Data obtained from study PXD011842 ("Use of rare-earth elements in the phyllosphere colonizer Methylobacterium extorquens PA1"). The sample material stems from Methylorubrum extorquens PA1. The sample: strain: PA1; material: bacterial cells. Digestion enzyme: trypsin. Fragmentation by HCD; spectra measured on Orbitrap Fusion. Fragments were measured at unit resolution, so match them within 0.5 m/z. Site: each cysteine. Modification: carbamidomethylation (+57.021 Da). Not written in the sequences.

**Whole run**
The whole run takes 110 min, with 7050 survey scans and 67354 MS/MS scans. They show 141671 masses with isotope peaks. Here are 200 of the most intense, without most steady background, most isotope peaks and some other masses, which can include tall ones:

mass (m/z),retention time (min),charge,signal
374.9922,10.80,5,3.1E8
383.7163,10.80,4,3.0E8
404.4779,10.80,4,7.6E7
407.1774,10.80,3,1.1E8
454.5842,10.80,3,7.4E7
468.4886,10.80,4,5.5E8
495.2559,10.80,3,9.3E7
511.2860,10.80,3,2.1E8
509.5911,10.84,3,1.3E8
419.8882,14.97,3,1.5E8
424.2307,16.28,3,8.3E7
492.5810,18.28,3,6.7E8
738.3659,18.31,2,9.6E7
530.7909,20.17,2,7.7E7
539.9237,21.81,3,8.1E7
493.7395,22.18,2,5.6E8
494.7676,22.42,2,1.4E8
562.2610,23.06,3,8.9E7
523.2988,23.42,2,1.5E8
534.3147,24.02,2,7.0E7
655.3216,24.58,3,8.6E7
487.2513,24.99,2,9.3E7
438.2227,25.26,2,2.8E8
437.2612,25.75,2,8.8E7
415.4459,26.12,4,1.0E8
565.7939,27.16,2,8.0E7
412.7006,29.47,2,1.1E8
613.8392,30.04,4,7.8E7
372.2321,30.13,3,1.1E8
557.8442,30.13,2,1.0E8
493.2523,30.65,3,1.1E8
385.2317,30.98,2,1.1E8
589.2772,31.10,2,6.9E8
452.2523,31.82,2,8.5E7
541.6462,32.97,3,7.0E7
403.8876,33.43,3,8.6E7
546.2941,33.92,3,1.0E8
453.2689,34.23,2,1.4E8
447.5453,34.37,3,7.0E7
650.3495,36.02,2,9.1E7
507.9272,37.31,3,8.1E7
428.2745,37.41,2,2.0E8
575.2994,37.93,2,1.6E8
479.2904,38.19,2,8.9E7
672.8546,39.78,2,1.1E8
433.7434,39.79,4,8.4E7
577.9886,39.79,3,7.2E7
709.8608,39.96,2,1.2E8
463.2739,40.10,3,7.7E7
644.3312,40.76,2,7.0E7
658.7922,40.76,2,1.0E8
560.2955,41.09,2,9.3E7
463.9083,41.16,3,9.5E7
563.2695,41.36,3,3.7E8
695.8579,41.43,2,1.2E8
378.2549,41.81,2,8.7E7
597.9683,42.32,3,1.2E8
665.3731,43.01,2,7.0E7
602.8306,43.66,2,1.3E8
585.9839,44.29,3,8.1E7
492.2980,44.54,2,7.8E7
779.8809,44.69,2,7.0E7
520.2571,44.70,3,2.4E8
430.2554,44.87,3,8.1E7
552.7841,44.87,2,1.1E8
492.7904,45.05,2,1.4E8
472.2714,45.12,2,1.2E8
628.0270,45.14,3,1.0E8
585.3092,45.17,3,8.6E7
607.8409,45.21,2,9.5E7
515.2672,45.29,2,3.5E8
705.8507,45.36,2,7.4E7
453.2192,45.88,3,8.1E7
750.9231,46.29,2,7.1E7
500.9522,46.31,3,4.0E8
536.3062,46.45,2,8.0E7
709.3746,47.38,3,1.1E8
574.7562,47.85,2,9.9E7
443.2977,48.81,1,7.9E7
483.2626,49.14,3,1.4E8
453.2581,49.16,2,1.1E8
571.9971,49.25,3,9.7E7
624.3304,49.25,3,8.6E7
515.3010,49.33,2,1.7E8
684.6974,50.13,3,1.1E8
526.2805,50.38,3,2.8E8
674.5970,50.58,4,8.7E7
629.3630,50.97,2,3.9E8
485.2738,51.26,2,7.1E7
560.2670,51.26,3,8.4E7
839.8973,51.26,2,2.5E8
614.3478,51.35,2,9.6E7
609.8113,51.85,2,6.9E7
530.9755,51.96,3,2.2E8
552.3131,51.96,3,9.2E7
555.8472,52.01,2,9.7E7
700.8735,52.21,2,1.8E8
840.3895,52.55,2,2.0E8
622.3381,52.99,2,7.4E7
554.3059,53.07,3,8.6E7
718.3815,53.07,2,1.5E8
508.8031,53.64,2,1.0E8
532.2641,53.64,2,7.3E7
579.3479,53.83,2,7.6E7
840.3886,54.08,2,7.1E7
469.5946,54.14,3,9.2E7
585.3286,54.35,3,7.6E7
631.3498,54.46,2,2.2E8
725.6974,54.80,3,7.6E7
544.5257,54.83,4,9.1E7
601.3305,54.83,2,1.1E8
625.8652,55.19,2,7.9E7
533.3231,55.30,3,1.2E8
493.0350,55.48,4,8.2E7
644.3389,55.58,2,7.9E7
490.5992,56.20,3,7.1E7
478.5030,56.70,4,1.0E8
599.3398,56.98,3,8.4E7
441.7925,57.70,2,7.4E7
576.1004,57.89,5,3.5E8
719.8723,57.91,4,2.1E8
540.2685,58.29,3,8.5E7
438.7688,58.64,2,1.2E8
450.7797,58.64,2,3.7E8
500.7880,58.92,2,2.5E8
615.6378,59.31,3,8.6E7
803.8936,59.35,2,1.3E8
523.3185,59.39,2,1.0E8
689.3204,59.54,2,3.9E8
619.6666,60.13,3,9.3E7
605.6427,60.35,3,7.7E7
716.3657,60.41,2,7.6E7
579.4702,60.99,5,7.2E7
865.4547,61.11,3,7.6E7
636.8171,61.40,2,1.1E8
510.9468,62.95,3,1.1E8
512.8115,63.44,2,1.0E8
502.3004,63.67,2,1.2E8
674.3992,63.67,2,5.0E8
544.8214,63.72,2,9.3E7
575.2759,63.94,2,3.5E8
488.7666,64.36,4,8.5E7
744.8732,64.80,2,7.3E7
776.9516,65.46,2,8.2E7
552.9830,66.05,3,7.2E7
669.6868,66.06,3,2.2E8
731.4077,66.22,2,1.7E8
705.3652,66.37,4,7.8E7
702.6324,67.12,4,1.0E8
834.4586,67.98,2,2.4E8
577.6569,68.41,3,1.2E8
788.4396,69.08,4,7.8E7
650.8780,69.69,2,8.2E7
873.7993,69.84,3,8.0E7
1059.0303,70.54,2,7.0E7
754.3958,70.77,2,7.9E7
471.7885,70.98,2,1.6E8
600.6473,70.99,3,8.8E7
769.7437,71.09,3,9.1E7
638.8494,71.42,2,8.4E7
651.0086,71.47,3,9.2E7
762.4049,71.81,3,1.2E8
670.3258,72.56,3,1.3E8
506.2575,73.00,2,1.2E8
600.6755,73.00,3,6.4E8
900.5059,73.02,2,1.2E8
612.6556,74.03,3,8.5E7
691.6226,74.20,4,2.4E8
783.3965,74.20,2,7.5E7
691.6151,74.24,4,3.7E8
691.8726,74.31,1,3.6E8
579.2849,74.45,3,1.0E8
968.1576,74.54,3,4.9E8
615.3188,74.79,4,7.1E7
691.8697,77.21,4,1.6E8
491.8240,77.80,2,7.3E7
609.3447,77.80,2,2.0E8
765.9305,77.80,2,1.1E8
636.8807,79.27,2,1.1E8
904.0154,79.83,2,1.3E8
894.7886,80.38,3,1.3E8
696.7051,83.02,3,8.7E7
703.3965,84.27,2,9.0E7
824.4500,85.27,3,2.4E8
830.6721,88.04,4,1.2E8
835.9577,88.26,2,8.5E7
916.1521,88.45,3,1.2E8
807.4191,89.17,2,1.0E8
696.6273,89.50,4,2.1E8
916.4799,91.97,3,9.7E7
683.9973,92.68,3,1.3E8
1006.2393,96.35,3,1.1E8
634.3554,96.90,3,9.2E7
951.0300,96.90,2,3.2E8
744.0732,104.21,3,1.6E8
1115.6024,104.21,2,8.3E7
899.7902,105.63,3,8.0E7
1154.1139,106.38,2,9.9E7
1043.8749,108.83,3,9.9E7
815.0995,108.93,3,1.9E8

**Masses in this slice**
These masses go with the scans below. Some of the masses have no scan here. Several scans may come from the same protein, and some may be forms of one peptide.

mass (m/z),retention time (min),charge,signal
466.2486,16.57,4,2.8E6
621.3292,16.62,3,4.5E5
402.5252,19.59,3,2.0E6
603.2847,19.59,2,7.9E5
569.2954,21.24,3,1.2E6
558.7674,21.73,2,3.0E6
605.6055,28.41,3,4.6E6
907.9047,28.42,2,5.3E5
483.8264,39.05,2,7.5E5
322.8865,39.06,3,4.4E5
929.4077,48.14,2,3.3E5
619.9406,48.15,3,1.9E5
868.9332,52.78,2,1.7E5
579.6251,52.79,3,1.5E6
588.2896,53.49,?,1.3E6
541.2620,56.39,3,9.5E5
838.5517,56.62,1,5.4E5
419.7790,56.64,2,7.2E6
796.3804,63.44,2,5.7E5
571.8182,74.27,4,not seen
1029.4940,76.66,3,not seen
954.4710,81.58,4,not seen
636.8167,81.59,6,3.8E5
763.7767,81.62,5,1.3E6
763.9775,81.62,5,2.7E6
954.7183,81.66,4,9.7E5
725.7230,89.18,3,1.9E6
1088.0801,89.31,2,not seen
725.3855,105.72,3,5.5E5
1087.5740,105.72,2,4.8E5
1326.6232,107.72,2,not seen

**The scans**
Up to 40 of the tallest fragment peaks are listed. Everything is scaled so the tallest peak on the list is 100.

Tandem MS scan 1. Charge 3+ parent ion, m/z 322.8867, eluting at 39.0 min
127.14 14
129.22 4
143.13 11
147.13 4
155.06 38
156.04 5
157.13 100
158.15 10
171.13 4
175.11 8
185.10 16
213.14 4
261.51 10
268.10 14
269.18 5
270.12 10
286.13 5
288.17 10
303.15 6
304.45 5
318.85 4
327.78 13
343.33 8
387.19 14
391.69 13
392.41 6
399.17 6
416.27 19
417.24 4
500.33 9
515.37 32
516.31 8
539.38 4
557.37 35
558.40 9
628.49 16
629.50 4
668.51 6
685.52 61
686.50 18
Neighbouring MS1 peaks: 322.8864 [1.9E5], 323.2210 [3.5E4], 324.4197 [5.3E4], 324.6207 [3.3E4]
Peak labels: {"y1": 147.13, "a2": 157.13, "b2": 185.10, "y7³⁺": 261.51, "y2": 303.15, "y6²⁺": 343.33, "y7²⁺": 391.69, "y3": 416.27, "y3 isotope": 417.24, "y4": 515.37, "y4 isotope": 516.31, "y5": 628.49, "y5 isotope": 629.50, "y6": 685.52, "y6 isotope": 686.50}
Assignment: AIPGLVLRK
Chance of being right: 99%

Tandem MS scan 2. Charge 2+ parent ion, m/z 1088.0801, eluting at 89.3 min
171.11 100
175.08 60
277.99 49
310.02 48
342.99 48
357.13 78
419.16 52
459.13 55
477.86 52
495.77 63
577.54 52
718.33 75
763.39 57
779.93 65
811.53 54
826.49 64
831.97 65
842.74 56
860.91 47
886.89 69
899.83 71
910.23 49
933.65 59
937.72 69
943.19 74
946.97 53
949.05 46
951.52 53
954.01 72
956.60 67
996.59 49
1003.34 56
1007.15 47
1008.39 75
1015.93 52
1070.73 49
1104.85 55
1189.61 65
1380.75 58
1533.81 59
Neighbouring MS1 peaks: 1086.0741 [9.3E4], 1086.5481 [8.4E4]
Peak labels: {"b2": 171.11, "y1": 175.08, "b4": 357.13, "y3": 419.16, "y6": 718.33, "y17²⁺": 910.23, "y8": 933.65}
Assignment: AVVSAMGVDLDAISKGELLMR
Chance of being right: 90%

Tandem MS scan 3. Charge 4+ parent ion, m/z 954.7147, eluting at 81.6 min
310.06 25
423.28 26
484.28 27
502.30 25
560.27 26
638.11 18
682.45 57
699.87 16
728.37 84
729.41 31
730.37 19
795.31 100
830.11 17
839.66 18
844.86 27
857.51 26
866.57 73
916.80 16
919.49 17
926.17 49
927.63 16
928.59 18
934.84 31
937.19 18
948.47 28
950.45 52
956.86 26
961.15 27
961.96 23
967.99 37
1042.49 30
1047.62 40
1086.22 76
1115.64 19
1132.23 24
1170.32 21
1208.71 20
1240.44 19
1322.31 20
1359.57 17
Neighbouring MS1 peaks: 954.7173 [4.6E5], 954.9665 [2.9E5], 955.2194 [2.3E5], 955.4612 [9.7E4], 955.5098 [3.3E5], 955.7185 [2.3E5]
Peak labels: {"b3": 310.06, "b4": 423.28, "b5": 560.27, "y17²⁺": 926.17, "a9": 928.59, "b28³⁺": 934.84, "precursor-H2O⁴⁺": 950.45, "b29³⁺": 967.99, "y20²⁺": 1047.62, "y33³⁺": 1132.23, "y26²⁺ or y12-H2O": 1359.57}
Assignment: DGHLHPDAIAAVMAADHGDAFGVLGPHQ(+0.98)VAPGTWEVR
Chance of being right: 45%

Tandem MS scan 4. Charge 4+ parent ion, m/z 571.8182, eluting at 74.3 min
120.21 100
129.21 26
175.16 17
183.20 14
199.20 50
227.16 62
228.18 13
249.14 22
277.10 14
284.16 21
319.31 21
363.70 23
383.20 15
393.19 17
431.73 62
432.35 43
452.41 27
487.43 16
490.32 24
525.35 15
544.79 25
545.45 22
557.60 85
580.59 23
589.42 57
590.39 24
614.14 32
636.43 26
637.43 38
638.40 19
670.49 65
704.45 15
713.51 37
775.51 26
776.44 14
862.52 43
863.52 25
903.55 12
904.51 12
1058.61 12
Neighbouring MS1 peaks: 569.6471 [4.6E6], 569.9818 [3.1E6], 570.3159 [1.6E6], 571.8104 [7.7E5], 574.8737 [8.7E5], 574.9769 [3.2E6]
Peak labels: {"imm(F)": 120.21, "y1": 175.16, "a2": 249.14, "b2": 277.10, "y3": 393.19, "y8²⁺": 452.41, "y10²⁺": 557.60, "y17³⁺": 580.59, "y5": 589.42, "y5 isotope": 590.39, "y11²⁺": 614.14, "y19³⁺": 670.49, "y6": 704.45, "y20³⁺": 713.51, "y7": 775.51, "y7 isotope": 776.44, "y8": 903.55, "b10": 1058.61}
Assignment: FEIRGPDGSVLPLKADPVAFR
Chance of being right: 99%

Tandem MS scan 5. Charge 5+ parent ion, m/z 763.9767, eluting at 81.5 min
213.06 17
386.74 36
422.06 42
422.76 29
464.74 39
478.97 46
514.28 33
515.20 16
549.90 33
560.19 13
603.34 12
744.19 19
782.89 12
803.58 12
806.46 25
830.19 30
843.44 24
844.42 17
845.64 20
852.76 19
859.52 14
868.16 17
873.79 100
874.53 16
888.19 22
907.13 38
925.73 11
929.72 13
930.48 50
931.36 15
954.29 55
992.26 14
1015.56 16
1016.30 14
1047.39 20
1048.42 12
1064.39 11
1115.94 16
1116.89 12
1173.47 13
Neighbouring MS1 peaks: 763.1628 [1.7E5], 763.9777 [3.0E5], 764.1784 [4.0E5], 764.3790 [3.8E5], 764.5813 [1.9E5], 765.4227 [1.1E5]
Peak labels: {"b7²⁺": 386.74, "b8²⁺": 422.06, "b9²⁺": 478.97, "b10²⁺": 514.28, "b11²⁺": 549.90, "b5": 560.19, "y21³⁺ or a7": 744.19, "y24³⁺": 830.19, "b8": 843.44, "y25³⁺": 873.79, "y17²⁺": 925.73, "y27³⁺": 930.48, "y28³⁺": 954.29, "y30³⁺": 1015.56, "y20²⁺": 1047.39, "y21²⁺": 1115.94, "y22²⁺": 1173.47}
Assignment: DGHLHPDAIAAVMAADHGDAFGVLGPHQVAPGTWEVR picked at isotope +1
Chance of being right: 85%

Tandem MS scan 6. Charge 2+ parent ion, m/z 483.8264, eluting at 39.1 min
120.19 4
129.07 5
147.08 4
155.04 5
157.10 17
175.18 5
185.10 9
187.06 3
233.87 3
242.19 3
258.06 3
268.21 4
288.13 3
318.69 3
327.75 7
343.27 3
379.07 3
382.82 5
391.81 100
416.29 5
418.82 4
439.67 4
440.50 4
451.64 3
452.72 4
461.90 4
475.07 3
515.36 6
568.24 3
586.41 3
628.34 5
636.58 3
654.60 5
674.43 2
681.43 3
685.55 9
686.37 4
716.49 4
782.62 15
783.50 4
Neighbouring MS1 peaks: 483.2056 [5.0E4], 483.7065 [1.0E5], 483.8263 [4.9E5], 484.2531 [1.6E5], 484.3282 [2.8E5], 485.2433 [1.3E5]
Same neutral mass as scan 1, in a different charge state and at about the same time. Shared peaks include that scan's b2, y1, y3, y4, y5, y6 and y7²⁺.
Peak labels: {"y1-H2O": 129.07, "y1": 147.08, "a2": 157.10, "b2": 185.10, "y7²⁺": 391.81, "y3": 416.29, "y4": 515.36, "y5": 628.34, "y6": 685.55, "y6 isotope": 686.37, "y7": 782.62, "y7 isotope": 783.50}
Assignment: AIPGLVLRK
Chance of being right: 99%

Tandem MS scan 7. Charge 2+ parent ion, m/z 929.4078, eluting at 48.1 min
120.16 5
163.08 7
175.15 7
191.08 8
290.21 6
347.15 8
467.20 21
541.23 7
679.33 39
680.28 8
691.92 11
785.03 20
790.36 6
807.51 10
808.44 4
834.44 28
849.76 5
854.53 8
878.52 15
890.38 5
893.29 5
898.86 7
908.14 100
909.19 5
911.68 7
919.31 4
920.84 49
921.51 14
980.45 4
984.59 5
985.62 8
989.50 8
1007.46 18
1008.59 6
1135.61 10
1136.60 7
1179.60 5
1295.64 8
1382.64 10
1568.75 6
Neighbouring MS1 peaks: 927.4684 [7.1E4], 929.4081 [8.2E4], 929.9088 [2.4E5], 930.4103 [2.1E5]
Peak labels: {"imm(F)": 120.16, "a1": 163.08, "y1": 175.15, "b1": 191.08, "b2": 290.21, "b3": 347.15, "y3": 467.20, "y5": 679.33, "y5 isotope": 680.28, "y11²⁺": 691.92, "y13²⁺": 785.03, "y6-NH3": 790.36, "y6": 807.51, "y6 isotope": 808.44, "y14²⁺ or b7-NH3": 834.44, "y7": 878.52, "precursor-H2O²⁺": 920.84, "b8": 980.45, "y8-H2O": 989.50, "y8": 1007.46, "y8 isotope": 1008.59, "y9": 1135.61, "y9 isotope": 1136.60, "b10": 1179.60, "y10": 1295.64, "y11": 1382.64, "y13": 1568.75}
Assignment: (+43.01)-FVGESCKEAQPDYER
Chance of being right: 90%

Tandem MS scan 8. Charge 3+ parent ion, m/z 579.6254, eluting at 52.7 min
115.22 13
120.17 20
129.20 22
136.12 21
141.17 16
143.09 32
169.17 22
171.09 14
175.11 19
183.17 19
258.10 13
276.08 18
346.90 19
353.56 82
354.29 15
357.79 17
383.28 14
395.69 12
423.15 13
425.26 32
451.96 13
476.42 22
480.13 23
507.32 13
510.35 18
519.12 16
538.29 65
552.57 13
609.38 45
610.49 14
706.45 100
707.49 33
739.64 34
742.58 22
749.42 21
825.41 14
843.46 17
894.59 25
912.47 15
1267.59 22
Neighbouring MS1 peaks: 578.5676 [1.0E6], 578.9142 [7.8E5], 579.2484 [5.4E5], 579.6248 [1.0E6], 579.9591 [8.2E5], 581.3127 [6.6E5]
Peak labels: {"b2²⁺": 115.22, "imm(Y)": 136.12, "y1": 175.11, "y6²⁺": 353.56, "y3": 425.26, "b4": 480.13, "b9-H2O²⁺": 507.32, "y4": 538.29, "y5": 609.38, "y5 isotope": 610.49, "y6": 706.45, "y6 isotope": 707.49, "b7-H2O": 825.41, "b7": 843.46, "y8": 894.59, "b8-H2O": 912.47}
Assignment: DLNHVYTSTPALYSR
Chance of being right: 99%

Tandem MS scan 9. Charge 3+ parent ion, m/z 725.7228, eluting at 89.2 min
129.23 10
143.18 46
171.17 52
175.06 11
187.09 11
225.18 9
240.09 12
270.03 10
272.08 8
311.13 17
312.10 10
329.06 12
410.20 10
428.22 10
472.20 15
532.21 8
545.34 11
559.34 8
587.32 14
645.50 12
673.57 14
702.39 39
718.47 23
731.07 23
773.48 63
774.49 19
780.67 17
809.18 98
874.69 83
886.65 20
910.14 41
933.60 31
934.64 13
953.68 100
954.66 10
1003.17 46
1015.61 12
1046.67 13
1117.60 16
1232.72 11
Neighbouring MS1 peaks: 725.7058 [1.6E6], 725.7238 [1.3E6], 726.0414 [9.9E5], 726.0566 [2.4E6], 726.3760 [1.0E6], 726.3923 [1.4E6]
Same neutral mass as scan 2, at another charge and at about the same time. Shared peaks include scan 2's b2, y1, y6, y8 and y17²⁺.
Peak labels: {"a2": 143.18, "b2": 171.17, "y1": 175.06, "b5-H2O": 410.20, "b5": 428.22, "b10²⁺": 472.20, "b6 or y10²⁺": 559.34, "y12²⁺": 673.57, "y20³⁺": 702.39, "y6": 718.47, "y13²⁺": 731.07, "y14²⁺": 780.67, "y15²⁺": 809.18, "y16²⁺": 874.69, "y17²⁺": 910.14, "y8": 933.60, "y8 isotope": 934.64, "y18²⁺": 953.68, "y19²⁺": 1003.17, "y9": 1046.67, "y10": 1117.60, "y11": 1232.72}
Assignment: AVVSAMGVDLDAISKGELLMR
Chance of being right: 99%

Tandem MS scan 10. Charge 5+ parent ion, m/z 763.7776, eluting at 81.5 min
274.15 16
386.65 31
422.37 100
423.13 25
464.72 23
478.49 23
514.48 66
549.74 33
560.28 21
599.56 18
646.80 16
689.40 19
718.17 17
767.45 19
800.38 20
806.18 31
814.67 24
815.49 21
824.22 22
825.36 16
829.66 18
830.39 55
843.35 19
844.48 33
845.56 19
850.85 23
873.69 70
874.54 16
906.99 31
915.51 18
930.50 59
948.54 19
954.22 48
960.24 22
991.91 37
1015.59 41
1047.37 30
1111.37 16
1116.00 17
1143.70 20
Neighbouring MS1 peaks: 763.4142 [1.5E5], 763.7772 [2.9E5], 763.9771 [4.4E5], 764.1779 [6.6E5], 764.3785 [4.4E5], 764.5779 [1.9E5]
Peak labels: {"y2": 274.15, "b7²⁺": 386.65, "b8²⁺": 422.37, "b10²⁺": 514.48, "b11²⁺": 549.74, "b5": 560.28, "b12²⁺": 599.56, "y23³⁺": 806.18, "b8": 843.35, "y7": 844.48, "y7 isotope": 845.56, "y25³⁺": 873.69, "y8": 915.51, "y27³⁺": 930.50, "y28³⁺": 954.22, "y29³⁺": 991.91, "y30³⁺": 1015.59, "y20²⁺": 1047.37, "y21²⁺": 1116.00}
Assignment: DGHLHPDAIAAVMAADHGDAFGVLGPHQVAPGTWEVR
Chance of being right: 90%

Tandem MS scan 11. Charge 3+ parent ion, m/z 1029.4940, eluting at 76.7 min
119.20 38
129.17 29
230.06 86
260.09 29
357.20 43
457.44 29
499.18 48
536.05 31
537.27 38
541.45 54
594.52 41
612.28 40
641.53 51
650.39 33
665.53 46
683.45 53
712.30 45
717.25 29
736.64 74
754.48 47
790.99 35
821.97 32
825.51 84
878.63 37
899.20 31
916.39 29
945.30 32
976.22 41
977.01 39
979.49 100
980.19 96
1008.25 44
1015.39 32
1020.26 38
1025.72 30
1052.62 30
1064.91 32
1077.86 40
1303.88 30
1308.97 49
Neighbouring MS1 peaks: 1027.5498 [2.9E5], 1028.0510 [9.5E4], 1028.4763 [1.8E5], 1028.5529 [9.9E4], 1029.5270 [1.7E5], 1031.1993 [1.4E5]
Peak labels: none made
Assignment: unidentified

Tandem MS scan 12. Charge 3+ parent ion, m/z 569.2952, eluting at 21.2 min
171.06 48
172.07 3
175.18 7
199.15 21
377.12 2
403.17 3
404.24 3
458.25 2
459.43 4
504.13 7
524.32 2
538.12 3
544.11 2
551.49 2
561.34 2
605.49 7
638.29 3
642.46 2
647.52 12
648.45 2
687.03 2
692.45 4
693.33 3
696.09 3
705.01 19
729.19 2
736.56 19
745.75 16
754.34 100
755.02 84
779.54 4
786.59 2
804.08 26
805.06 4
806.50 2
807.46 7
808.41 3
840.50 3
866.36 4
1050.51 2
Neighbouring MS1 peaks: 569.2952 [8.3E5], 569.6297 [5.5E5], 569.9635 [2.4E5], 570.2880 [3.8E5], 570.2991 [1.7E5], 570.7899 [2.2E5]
Peak labels: {"a2": 171.06, "y1": 175.18, "b2": 199.15, "y3": 403.17, "y4": 504.13, "y5": 605.49, "y12²⁺": 647.52, "y6": 692.45, "y13²⁺": 705.01, "b7-NH3": 736.56, "y14-H2O²⁺ or y14-NH3²⁺": 745.75, "y14²⁺": 754.34, "y7": 779.54, "y15²⁺": 804.08, "b8": 840.50, "y8": 866.36, "y10": 1050.51}
Assignment: VVVDRSPSSSSTTVER
Chance of being right: 99%

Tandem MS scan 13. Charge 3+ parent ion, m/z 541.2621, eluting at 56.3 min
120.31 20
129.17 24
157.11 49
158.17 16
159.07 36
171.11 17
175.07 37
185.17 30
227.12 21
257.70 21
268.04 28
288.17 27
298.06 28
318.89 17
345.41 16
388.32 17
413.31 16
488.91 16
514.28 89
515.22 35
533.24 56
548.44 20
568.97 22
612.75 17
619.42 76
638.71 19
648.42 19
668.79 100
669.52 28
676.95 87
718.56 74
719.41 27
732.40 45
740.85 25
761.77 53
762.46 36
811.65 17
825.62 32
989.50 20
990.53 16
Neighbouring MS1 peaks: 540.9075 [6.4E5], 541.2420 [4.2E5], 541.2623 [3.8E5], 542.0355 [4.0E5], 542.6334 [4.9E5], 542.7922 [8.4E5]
Peak labels: {"imm(F)": 120.31, "y1-H2O": 157.11, "imm(W)": 159.07, "y1": 175.07, "b3-H2O": 268.04, "y5²⁺": 345.41, "y3": 388.32, "y10³⁺": 413.31, "y8²⁺": 533.24, "y10²⁺": 619.42, "y11²⁺": 668.79, "y12²⁺": 718.56, "y13²⁺": 761.77}
Assignment: VSVVGDFNDWDGRR
Chance of being right: 99%

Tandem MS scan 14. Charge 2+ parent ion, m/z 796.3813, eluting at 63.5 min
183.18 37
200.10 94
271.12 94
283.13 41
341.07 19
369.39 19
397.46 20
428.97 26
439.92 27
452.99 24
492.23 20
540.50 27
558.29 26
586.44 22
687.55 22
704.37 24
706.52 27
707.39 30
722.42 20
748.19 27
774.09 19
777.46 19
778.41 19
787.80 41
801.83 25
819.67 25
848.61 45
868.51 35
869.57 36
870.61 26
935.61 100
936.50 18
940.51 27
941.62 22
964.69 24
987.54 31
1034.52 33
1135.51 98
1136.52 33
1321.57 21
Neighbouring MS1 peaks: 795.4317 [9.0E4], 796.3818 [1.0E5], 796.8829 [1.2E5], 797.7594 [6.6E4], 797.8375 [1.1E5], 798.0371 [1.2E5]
Peak labels: {"b2-NH3": 183.18, "b2": 200.10, "b3": 271.12, "y4": 492.23, "b5": 558.29, "y6": 706.52, "y7": 777.46, "precursor-H2O²⁺": 787.80, "y8": 848.61, "b9-H2O": 868.51, "y9": 935.61, "y9 isotope": 936.50, "y10": 1034.52, "y11": 1135.51, "y11 isotope": 1136.52, "y12": 1321.57}
Assignment: AQAWTVSAADVAMDR
Chance of being right: 99%

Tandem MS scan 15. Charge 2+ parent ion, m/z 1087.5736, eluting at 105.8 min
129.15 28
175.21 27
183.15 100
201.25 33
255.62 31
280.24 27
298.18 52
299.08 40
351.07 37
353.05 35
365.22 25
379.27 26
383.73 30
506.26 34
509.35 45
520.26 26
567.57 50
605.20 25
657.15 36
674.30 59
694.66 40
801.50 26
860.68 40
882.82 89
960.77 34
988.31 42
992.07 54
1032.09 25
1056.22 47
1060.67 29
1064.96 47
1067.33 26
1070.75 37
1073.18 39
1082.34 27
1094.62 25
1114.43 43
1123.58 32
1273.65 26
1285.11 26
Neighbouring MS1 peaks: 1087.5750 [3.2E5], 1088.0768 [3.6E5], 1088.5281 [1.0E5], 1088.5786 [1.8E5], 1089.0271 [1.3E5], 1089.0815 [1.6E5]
Peak labels: {"b2-H2O": 183.15, "b2": 201.25, "b3-H2O": 280.24, "b3": 298.18, "y3": 351.07, "y6": 674.30, "y16²⁺": 882.82, "y9-H2O": 1060.67}
Assignment: EAPLPAESTLSQEFPLLGKF
Chance of being right: 90%

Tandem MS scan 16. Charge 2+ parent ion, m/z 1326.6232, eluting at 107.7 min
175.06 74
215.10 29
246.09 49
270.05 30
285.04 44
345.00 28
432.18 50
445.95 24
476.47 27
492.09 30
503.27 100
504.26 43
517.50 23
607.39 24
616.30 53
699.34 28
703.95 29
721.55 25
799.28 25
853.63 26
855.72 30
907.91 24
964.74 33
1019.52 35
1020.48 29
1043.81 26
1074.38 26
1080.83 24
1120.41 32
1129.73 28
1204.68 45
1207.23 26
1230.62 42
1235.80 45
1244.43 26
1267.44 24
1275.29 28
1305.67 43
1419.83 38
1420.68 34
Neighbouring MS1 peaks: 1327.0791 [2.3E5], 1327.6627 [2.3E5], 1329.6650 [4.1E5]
Peak labels: {"y1": 175.06, "b2": 215.10, "y2": 246.09, "y3": 432.18, "y4": 503.27, "y4 isotope": 504.26, "y5": 616.30}
Assignment: DVEASGFQWLVADDSDNSVIAWAR picked at isotope +1
Chance of being right: 90%

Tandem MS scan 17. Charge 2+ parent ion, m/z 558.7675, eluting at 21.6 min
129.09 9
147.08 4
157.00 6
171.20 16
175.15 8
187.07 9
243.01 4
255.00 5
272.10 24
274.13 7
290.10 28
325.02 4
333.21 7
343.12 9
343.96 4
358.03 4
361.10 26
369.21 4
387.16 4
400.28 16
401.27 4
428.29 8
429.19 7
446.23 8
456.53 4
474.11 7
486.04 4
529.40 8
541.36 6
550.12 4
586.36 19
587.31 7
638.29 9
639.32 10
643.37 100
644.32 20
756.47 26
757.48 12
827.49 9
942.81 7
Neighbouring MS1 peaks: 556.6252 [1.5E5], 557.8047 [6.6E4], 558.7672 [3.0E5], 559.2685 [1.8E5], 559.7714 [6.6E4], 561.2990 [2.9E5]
Peak labels: {"a2": 147.08, "b2 or y1": 175.15, "b3-H2O": 272.10, "b3": 290.10, "a4": 333.21, "b4-H2O or y3": 343.12, "b4": 361.10, "y4": 400.28, "y4 isotope": 401.27, "a5": 446.23, "b5": 474.11, "y5": 529.40, "y6": 586.36, "y6 isotope": 587.31, "y7": 643.37, "y7 isotope": 644.32, "y8": 756.47, "y8 isotope": 757.48, "y9": 827.49}
Assignment: SSDALGGEGAPR
Chance of being right: 99%

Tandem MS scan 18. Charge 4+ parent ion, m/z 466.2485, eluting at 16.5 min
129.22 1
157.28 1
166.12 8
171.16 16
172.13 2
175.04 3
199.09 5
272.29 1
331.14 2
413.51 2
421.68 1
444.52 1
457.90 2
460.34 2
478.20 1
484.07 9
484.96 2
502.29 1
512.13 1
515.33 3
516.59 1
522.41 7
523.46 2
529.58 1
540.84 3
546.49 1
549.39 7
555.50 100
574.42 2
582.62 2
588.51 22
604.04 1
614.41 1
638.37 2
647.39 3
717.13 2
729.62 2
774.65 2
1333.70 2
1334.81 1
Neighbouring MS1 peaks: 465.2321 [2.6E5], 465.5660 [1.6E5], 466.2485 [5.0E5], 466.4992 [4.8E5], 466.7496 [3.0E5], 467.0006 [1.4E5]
Peak labels: {"y2²⁺": 166.12, "a2": 171.16, "y1": 175.04, "b2": 199.09, "y13³⁺": 484.07, "y14³⁺": 522.41, "y15-H2O³⁺": 549.39, "y10²⁺ or y15³⁺": 555.50, "y16³⁺": 588.51, "y12²⁺": 647.39}
Assignment: VVVDRSPSSSSTTVERR
Chance of being right: 99%

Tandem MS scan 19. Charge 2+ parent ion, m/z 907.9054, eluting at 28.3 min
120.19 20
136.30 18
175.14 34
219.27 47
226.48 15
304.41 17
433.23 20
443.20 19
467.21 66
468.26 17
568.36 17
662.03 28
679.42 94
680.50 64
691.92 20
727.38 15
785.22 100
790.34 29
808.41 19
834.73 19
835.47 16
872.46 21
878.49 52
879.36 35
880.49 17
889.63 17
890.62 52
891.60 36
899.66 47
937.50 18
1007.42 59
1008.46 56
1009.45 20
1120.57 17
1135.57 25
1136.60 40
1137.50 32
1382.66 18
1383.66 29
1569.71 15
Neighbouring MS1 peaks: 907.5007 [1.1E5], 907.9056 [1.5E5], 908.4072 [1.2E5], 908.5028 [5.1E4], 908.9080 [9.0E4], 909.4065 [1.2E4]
Relative to scan 7, this peptide measures about 43.00 Da lighter. The peaks in common include scan 7's y3, y5, y7, y8, y9, y11, y11²⁺ and y13²⁺. Shifted by that mass: scan 7's b8 to 937.50, b10 to 1136.60.
Peak labels: {"imm(Y)": 136.30, "y1": 175.14, "a2": 219.27, "b4": 433.23, "y3": 467.21, "y3 isotope": 468.26, "y9²⁺": 568.36, "y5": 679.42, "y11²⁺": 691.92, "y13²⁺": 785.22, "b7-H2O or y6-NH3": 790.34, "b7": 808.41, "y14²⁺": 834.73, "y7": 878.49, "y7 isotope": 879.36, "b8": 937.50, "y8": 1007.42, "y9": 1135.57, "b10": 1136.60, "b10 isotope": 1137.50, "y11": 1382.66}
Assignment: FVGESCKEAQPDYER
Chance of being right: 99%

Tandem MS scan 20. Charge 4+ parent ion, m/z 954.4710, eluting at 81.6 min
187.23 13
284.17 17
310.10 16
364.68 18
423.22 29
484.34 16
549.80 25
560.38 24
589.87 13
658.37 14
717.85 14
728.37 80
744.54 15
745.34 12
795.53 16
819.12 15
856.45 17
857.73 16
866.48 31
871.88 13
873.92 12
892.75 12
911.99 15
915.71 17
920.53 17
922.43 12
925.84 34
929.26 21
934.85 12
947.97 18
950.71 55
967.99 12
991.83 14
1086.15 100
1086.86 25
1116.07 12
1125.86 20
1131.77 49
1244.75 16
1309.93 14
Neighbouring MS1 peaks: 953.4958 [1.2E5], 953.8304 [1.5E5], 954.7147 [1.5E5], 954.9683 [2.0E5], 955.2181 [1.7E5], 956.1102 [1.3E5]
The same neutral mass as scan 10, at another charge and at about the same time. The peaks in common include that scan's b5, b11²⁺, y8 and y29³⁺.
Peak labels: {"b3": 310.10, "b4": 423.22, "b11²⁺": 549.80, "b5": 560.38, "y8": 915.71, "y17²⁺": 925.84, "b28³⁺": 934.85, "b19²⁺": 947.97, "y29³⁺": 991.83, "y33³⁺": 1131.77, "y25²⁺": 1309.93}
Assignment: DGHLHPDAIAAVMAADHGDAFGVLGPHQVAPGTWEVR
Chance of being right: 90%

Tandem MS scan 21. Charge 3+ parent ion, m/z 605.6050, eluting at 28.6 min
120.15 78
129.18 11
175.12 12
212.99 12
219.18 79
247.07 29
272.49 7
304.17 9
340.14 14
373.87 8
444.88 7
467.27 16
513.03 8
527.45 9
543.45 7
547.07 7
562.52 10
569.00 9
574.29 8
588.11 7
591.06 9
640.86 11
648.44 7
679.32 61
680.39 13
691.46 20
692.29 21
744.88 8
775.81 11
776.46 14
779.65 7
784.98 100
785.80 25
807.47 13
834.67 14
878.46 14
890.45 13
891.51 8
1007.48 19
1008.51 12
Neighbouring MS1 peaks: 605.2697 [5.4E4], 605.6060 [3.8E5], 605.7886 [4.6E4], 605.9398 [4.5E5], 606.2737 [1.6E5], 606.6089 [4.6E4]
Same neutral mass as scan 19, at another charge and at about the same time. Shared peaks include that scan's y1, y3, y5, y7, y8, y11²⁺, y13²⁺ and y14²⁺.
Peak labels: {"imm(F)": 120.15, "y1": 175.12, "a2": 219.18, "b2": 247.07, "y2 or b3": 304.17, "y5²⁺": 340.14, "y3": 467.27, "b10²⁺": 569.00, "y10²⁺": 648.44, "y5": 679.32, "y11²⁺": 692.29, "y13²⁺": 784.98, "y6": 807.47, "y14²⁺": 834.67, "y7": 878.46, "y8": 1007.48}
Assignment: FVGESCKEAQPDYER
Chance of being right: 99%

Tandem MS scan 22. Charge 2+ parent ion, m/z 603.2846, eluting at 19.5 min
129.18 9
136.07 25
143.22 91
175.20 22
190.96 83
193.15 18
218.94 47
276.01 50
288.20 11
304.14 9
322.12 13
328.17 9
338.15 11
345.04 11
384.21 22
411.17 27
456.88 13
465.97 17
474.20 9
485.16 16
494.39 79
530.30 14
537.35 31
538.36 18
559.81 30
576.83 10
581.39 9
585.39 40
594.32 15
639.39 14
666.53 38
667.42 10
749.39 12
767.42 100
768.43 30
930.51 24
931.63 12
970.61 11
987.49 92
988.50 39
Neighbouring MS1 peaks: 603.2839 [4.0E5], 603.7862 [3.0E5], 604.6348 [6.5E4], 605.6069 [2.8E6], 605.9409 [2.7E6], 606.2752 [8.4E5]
Peak labels: {"y1-H2O": 129.18, "imm(Y)": 136.07, "a2": 190.96, "b2": 218.94, "b3": 276.01, "y6²⁺": 384.21, "a4": 411.17, "y7-H2O²⁺": 456.88, "y7²⁺": 465.97, "y8²⁺": 494.39, "b9²⁺": 530.30, "y4": 537.35, "y9²⁺": 559.81, "precursor-H2O²⁺": 594.32, "y5": 666.53, "y5 isotope": 667.42, "y6-H2O": 749.39, "y6": 767.42, "y6 isotope": 768.43, "y7": 930.51, "y7 isotope": 931.63, "y8": 987.49, "y8 isotope": 988.50}
Assignment: SMGYTEAYRK
Chance of being right: 99%

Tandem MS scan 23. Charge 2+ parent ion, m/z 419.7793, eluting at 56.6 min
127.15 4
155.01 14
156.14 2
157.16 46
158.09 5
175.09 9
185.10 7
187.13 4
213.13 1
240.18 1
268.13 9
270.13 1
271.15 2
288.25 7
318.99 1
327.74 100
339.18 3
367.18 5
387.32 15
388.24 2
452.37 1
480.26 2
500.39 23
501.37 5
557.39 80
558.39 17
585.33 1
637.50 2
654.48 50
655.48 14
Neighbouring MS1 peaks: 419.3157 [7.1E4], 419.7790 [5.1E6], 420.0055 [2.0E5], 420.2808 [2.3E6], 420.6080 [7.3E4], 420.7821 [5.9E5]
Against scan 6, the neutral mass is about 128.09 Da lighter. Shared peaks include that scan's b2. Moved by the same mass: that scan's y3 to 288.25 (y2 here), y4 to 387.32 (y3 here), y5 to 500.39 (y4 here), y6 to 557.39 (y5 here), y7 to 654.48 (y6 here).
Peak labels: {"a2": 157.16, "y1": 175.09, "b2": 185.10, "y2-NH3": 271.15, "y2": 288.25, "y6²⁺": 327.74, "b4": 339.18, "y3": 387.32, "y3 isotope": 388.24, "b5": 452.37, "y4": 500.39, "y4 isotope": 501.37, "y5": 557.39, "y5 isotope": 558.39, "y6-NH3": 637.50, "y6": 654.48, "y6 isotope": 655.48}
Assignment: AIPGLVLR
Chance of being right: 99%

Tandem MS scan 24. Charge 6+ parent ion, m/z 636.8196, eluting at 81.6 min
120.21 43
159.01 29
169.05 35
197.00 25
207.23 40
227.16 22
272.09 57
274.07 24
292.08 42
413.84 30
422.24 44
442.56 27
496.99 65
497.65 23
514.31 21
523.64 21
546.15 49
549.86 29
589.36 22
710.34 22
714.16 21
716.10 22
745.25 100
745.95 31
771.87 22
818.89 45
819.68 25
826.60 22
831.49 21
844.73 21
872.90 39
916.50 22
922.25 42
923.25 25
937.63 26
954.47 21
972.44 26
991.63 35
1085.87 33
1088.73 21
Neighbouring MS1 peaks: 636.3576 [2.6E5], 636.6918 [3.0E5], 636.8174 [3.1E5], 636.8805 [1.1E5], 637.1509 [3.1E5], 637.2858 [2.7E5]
Peak labels: none made
Assignment: not identified

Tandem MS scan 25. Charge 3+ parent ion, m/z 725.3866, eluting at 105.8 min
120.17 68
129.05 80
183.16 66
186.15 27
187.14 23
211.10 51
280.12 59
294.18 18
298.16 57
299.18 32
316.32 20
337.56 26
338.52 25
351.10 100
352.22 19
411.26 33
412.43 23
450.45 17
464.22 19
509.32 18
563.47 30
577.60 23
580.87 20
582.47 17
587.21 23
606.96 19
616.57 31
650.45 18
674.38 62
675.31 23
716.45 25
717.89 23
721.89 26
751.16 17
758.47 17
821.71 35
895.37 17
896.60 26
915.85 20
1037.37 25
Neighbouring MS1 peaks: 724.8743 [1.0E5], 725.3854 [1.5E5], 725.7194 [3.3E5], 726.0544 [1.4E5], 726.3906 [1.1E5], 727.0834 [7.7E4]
Same neutral mass as scan 15, in a different charge state and at about the same time. The peaks in common include that scan's b3, y3 and y6.
Peak labels: {"imm(F)": 120.17, "b2-H2O": 183.16, "b3-H2O": 280.12, "y2": 294.18, "b3": 298.16, "y3": 351.10, "y3 isotope": 352.22, "b4": 411.26, "y4": 464.22, "y5": 577.60, "y6": 674.38, "y6 isotope": 675.31, "b14²⁺": 751.16, "y7": 821.71, "b9": 896.60}
Assignment: EAPLPAESTLSQEFPLLGKF
Chance of being right: 90%

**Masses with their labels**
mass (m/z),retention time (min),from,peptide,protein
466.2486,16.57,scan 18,VVVDRSPSSSSTTVERR,Secreted protein (A0AAX3WBC0)
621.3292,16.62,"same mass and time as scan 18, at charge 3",VVVDRSPSSSSTTVERR,Secreted protein (A0AAX3WBC0)
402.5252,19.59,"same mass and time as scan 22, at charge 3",SMGYTEAYRK,Uncharacterized protein (A0AAX3WIG8)
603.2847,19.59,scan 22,SMGYTEAYRK,Uncharacterized protein (A0AAX3WIG8)
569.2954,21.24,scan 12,VVVDRSPSSSSTTVER,Secreted protein (A0AAX3WBC0)
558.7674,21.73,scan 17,SSDALGGEGAPR,glgB
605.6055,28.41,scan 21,FVGESCKEAQPDYER,Uncharacterized protein (A0AAX3WIG8)
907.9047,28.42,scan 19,FVGESCKEAQPDYER,Uncharacterized protein (A0AAX3WIG8)
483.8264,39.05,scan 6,AIPGLVLRK,Uncharacterized protein (A0AAX3WIG8)
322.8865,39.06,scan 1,AIPGLVLRK,Uncharacterized protein (A0AAX3WIG8)
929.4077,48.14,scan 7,(+43.01)-FVGESCKEAQPDYER,Uncharacterized protein (A0AAX3WIG8)
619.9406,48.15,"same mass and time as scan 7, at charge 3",(+43.01)-FVGESCKEAQPDYER,Uncharacterized protein (A0AAX3WIG8)
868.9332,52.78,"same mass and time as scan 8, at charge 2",DLNHVYTSTPALYSR,glgB
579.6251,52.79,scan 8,DLNHVYTSTPALYSR,glgB
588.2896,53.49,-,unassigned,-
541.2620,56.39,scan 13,VSVVGDFNDWDGRR,glgB
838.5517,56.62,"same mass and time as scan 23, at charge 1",AIPGLVLR,Uncharacterized protein (A0AAX3WIG8)
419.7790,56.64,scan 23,AIPGLVLR,Uncharacterized protein (A0AAX3WIG8)
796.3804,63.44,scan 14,AQAWTVSAADVAMDR,Chromosomal replication initiator protein DnaA domain-containing protein (A0AAX3WMV5)
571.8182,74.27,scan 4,FEIRGPDGSVLPLKADPVAFR,glgB
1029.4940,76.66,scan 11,unassigned,-
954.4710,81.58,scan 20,DGHLHPDAIAAVMAADHGDAFGVLGPHQVAPGTWEVR,glgB
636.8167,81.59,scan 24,unassigned,-
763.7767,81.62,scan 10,DGHLHPDAIAAVMAADHGDAFGVLGPHQVAPGTWEVR,glgB
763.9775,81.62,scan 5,DGHLHPDAIAAVMAADHGDAFGVLGPHQVAPGTWEVR picked at isotope +1,glgB
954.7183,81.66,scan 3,DGHLHPDAIAAVMAADHGDAFGVLGPHQ(+0.98)VAPGTWEVR (only a guess),"glgB, if the peptide is right"
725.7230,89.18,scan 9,AVVSAMGVDLDAISKGELLMR,Uncharacterized protein (A0AAX3WIG8)
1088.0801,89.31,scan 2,AVVSAMGVDLDAISKGELLMR,Uncharacterized protein (A0AAX3WIG8)
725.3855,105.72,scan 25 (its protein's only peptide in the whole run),EAPLPAESTLSQEFPLLGKF,Response regulator (A0A1S1P436) (rests on one peptide)
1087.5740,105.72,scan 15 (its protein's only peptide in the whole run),EAPLPAESTLSQEFPLLGKF,Response regulator (A0A1S1P436) (rests on one peptide)
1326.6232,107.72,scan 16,DVEASGFQWLVADDSDNSVIAWAR picked at isotope +1,glgB

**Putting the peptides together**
- Scans 1, 2, 6, 7, 9, 19, 21, 22 and 23: 5 peptides of Uncharacterized protein (KEC54_02065, A0AAX3WIG8, Methylorubrum extorquens). These scans cover residues 73-87, 90-120 and 139-147 of its 149 residues.
- Scans 4, 5, 8, 10, 13, 16, 17 and 20: 6 peptides of 1,4-alpha-glucan branching enzyme GlgB (glgB, A0A2N9AQP5, Methylorubrum extorquens). These scans cover residues 35-46, 56-92, 202-215, 242-262 and 661-699 of its 784 residues. Scan 3 may belong here too.
- Scans 12 and 18: 2 peptides of Secreted protein (KEC54_17130, A0AAX3WBC0, Methylorubrum extorquens). These scans cover residues 35-51 of its 80 residues.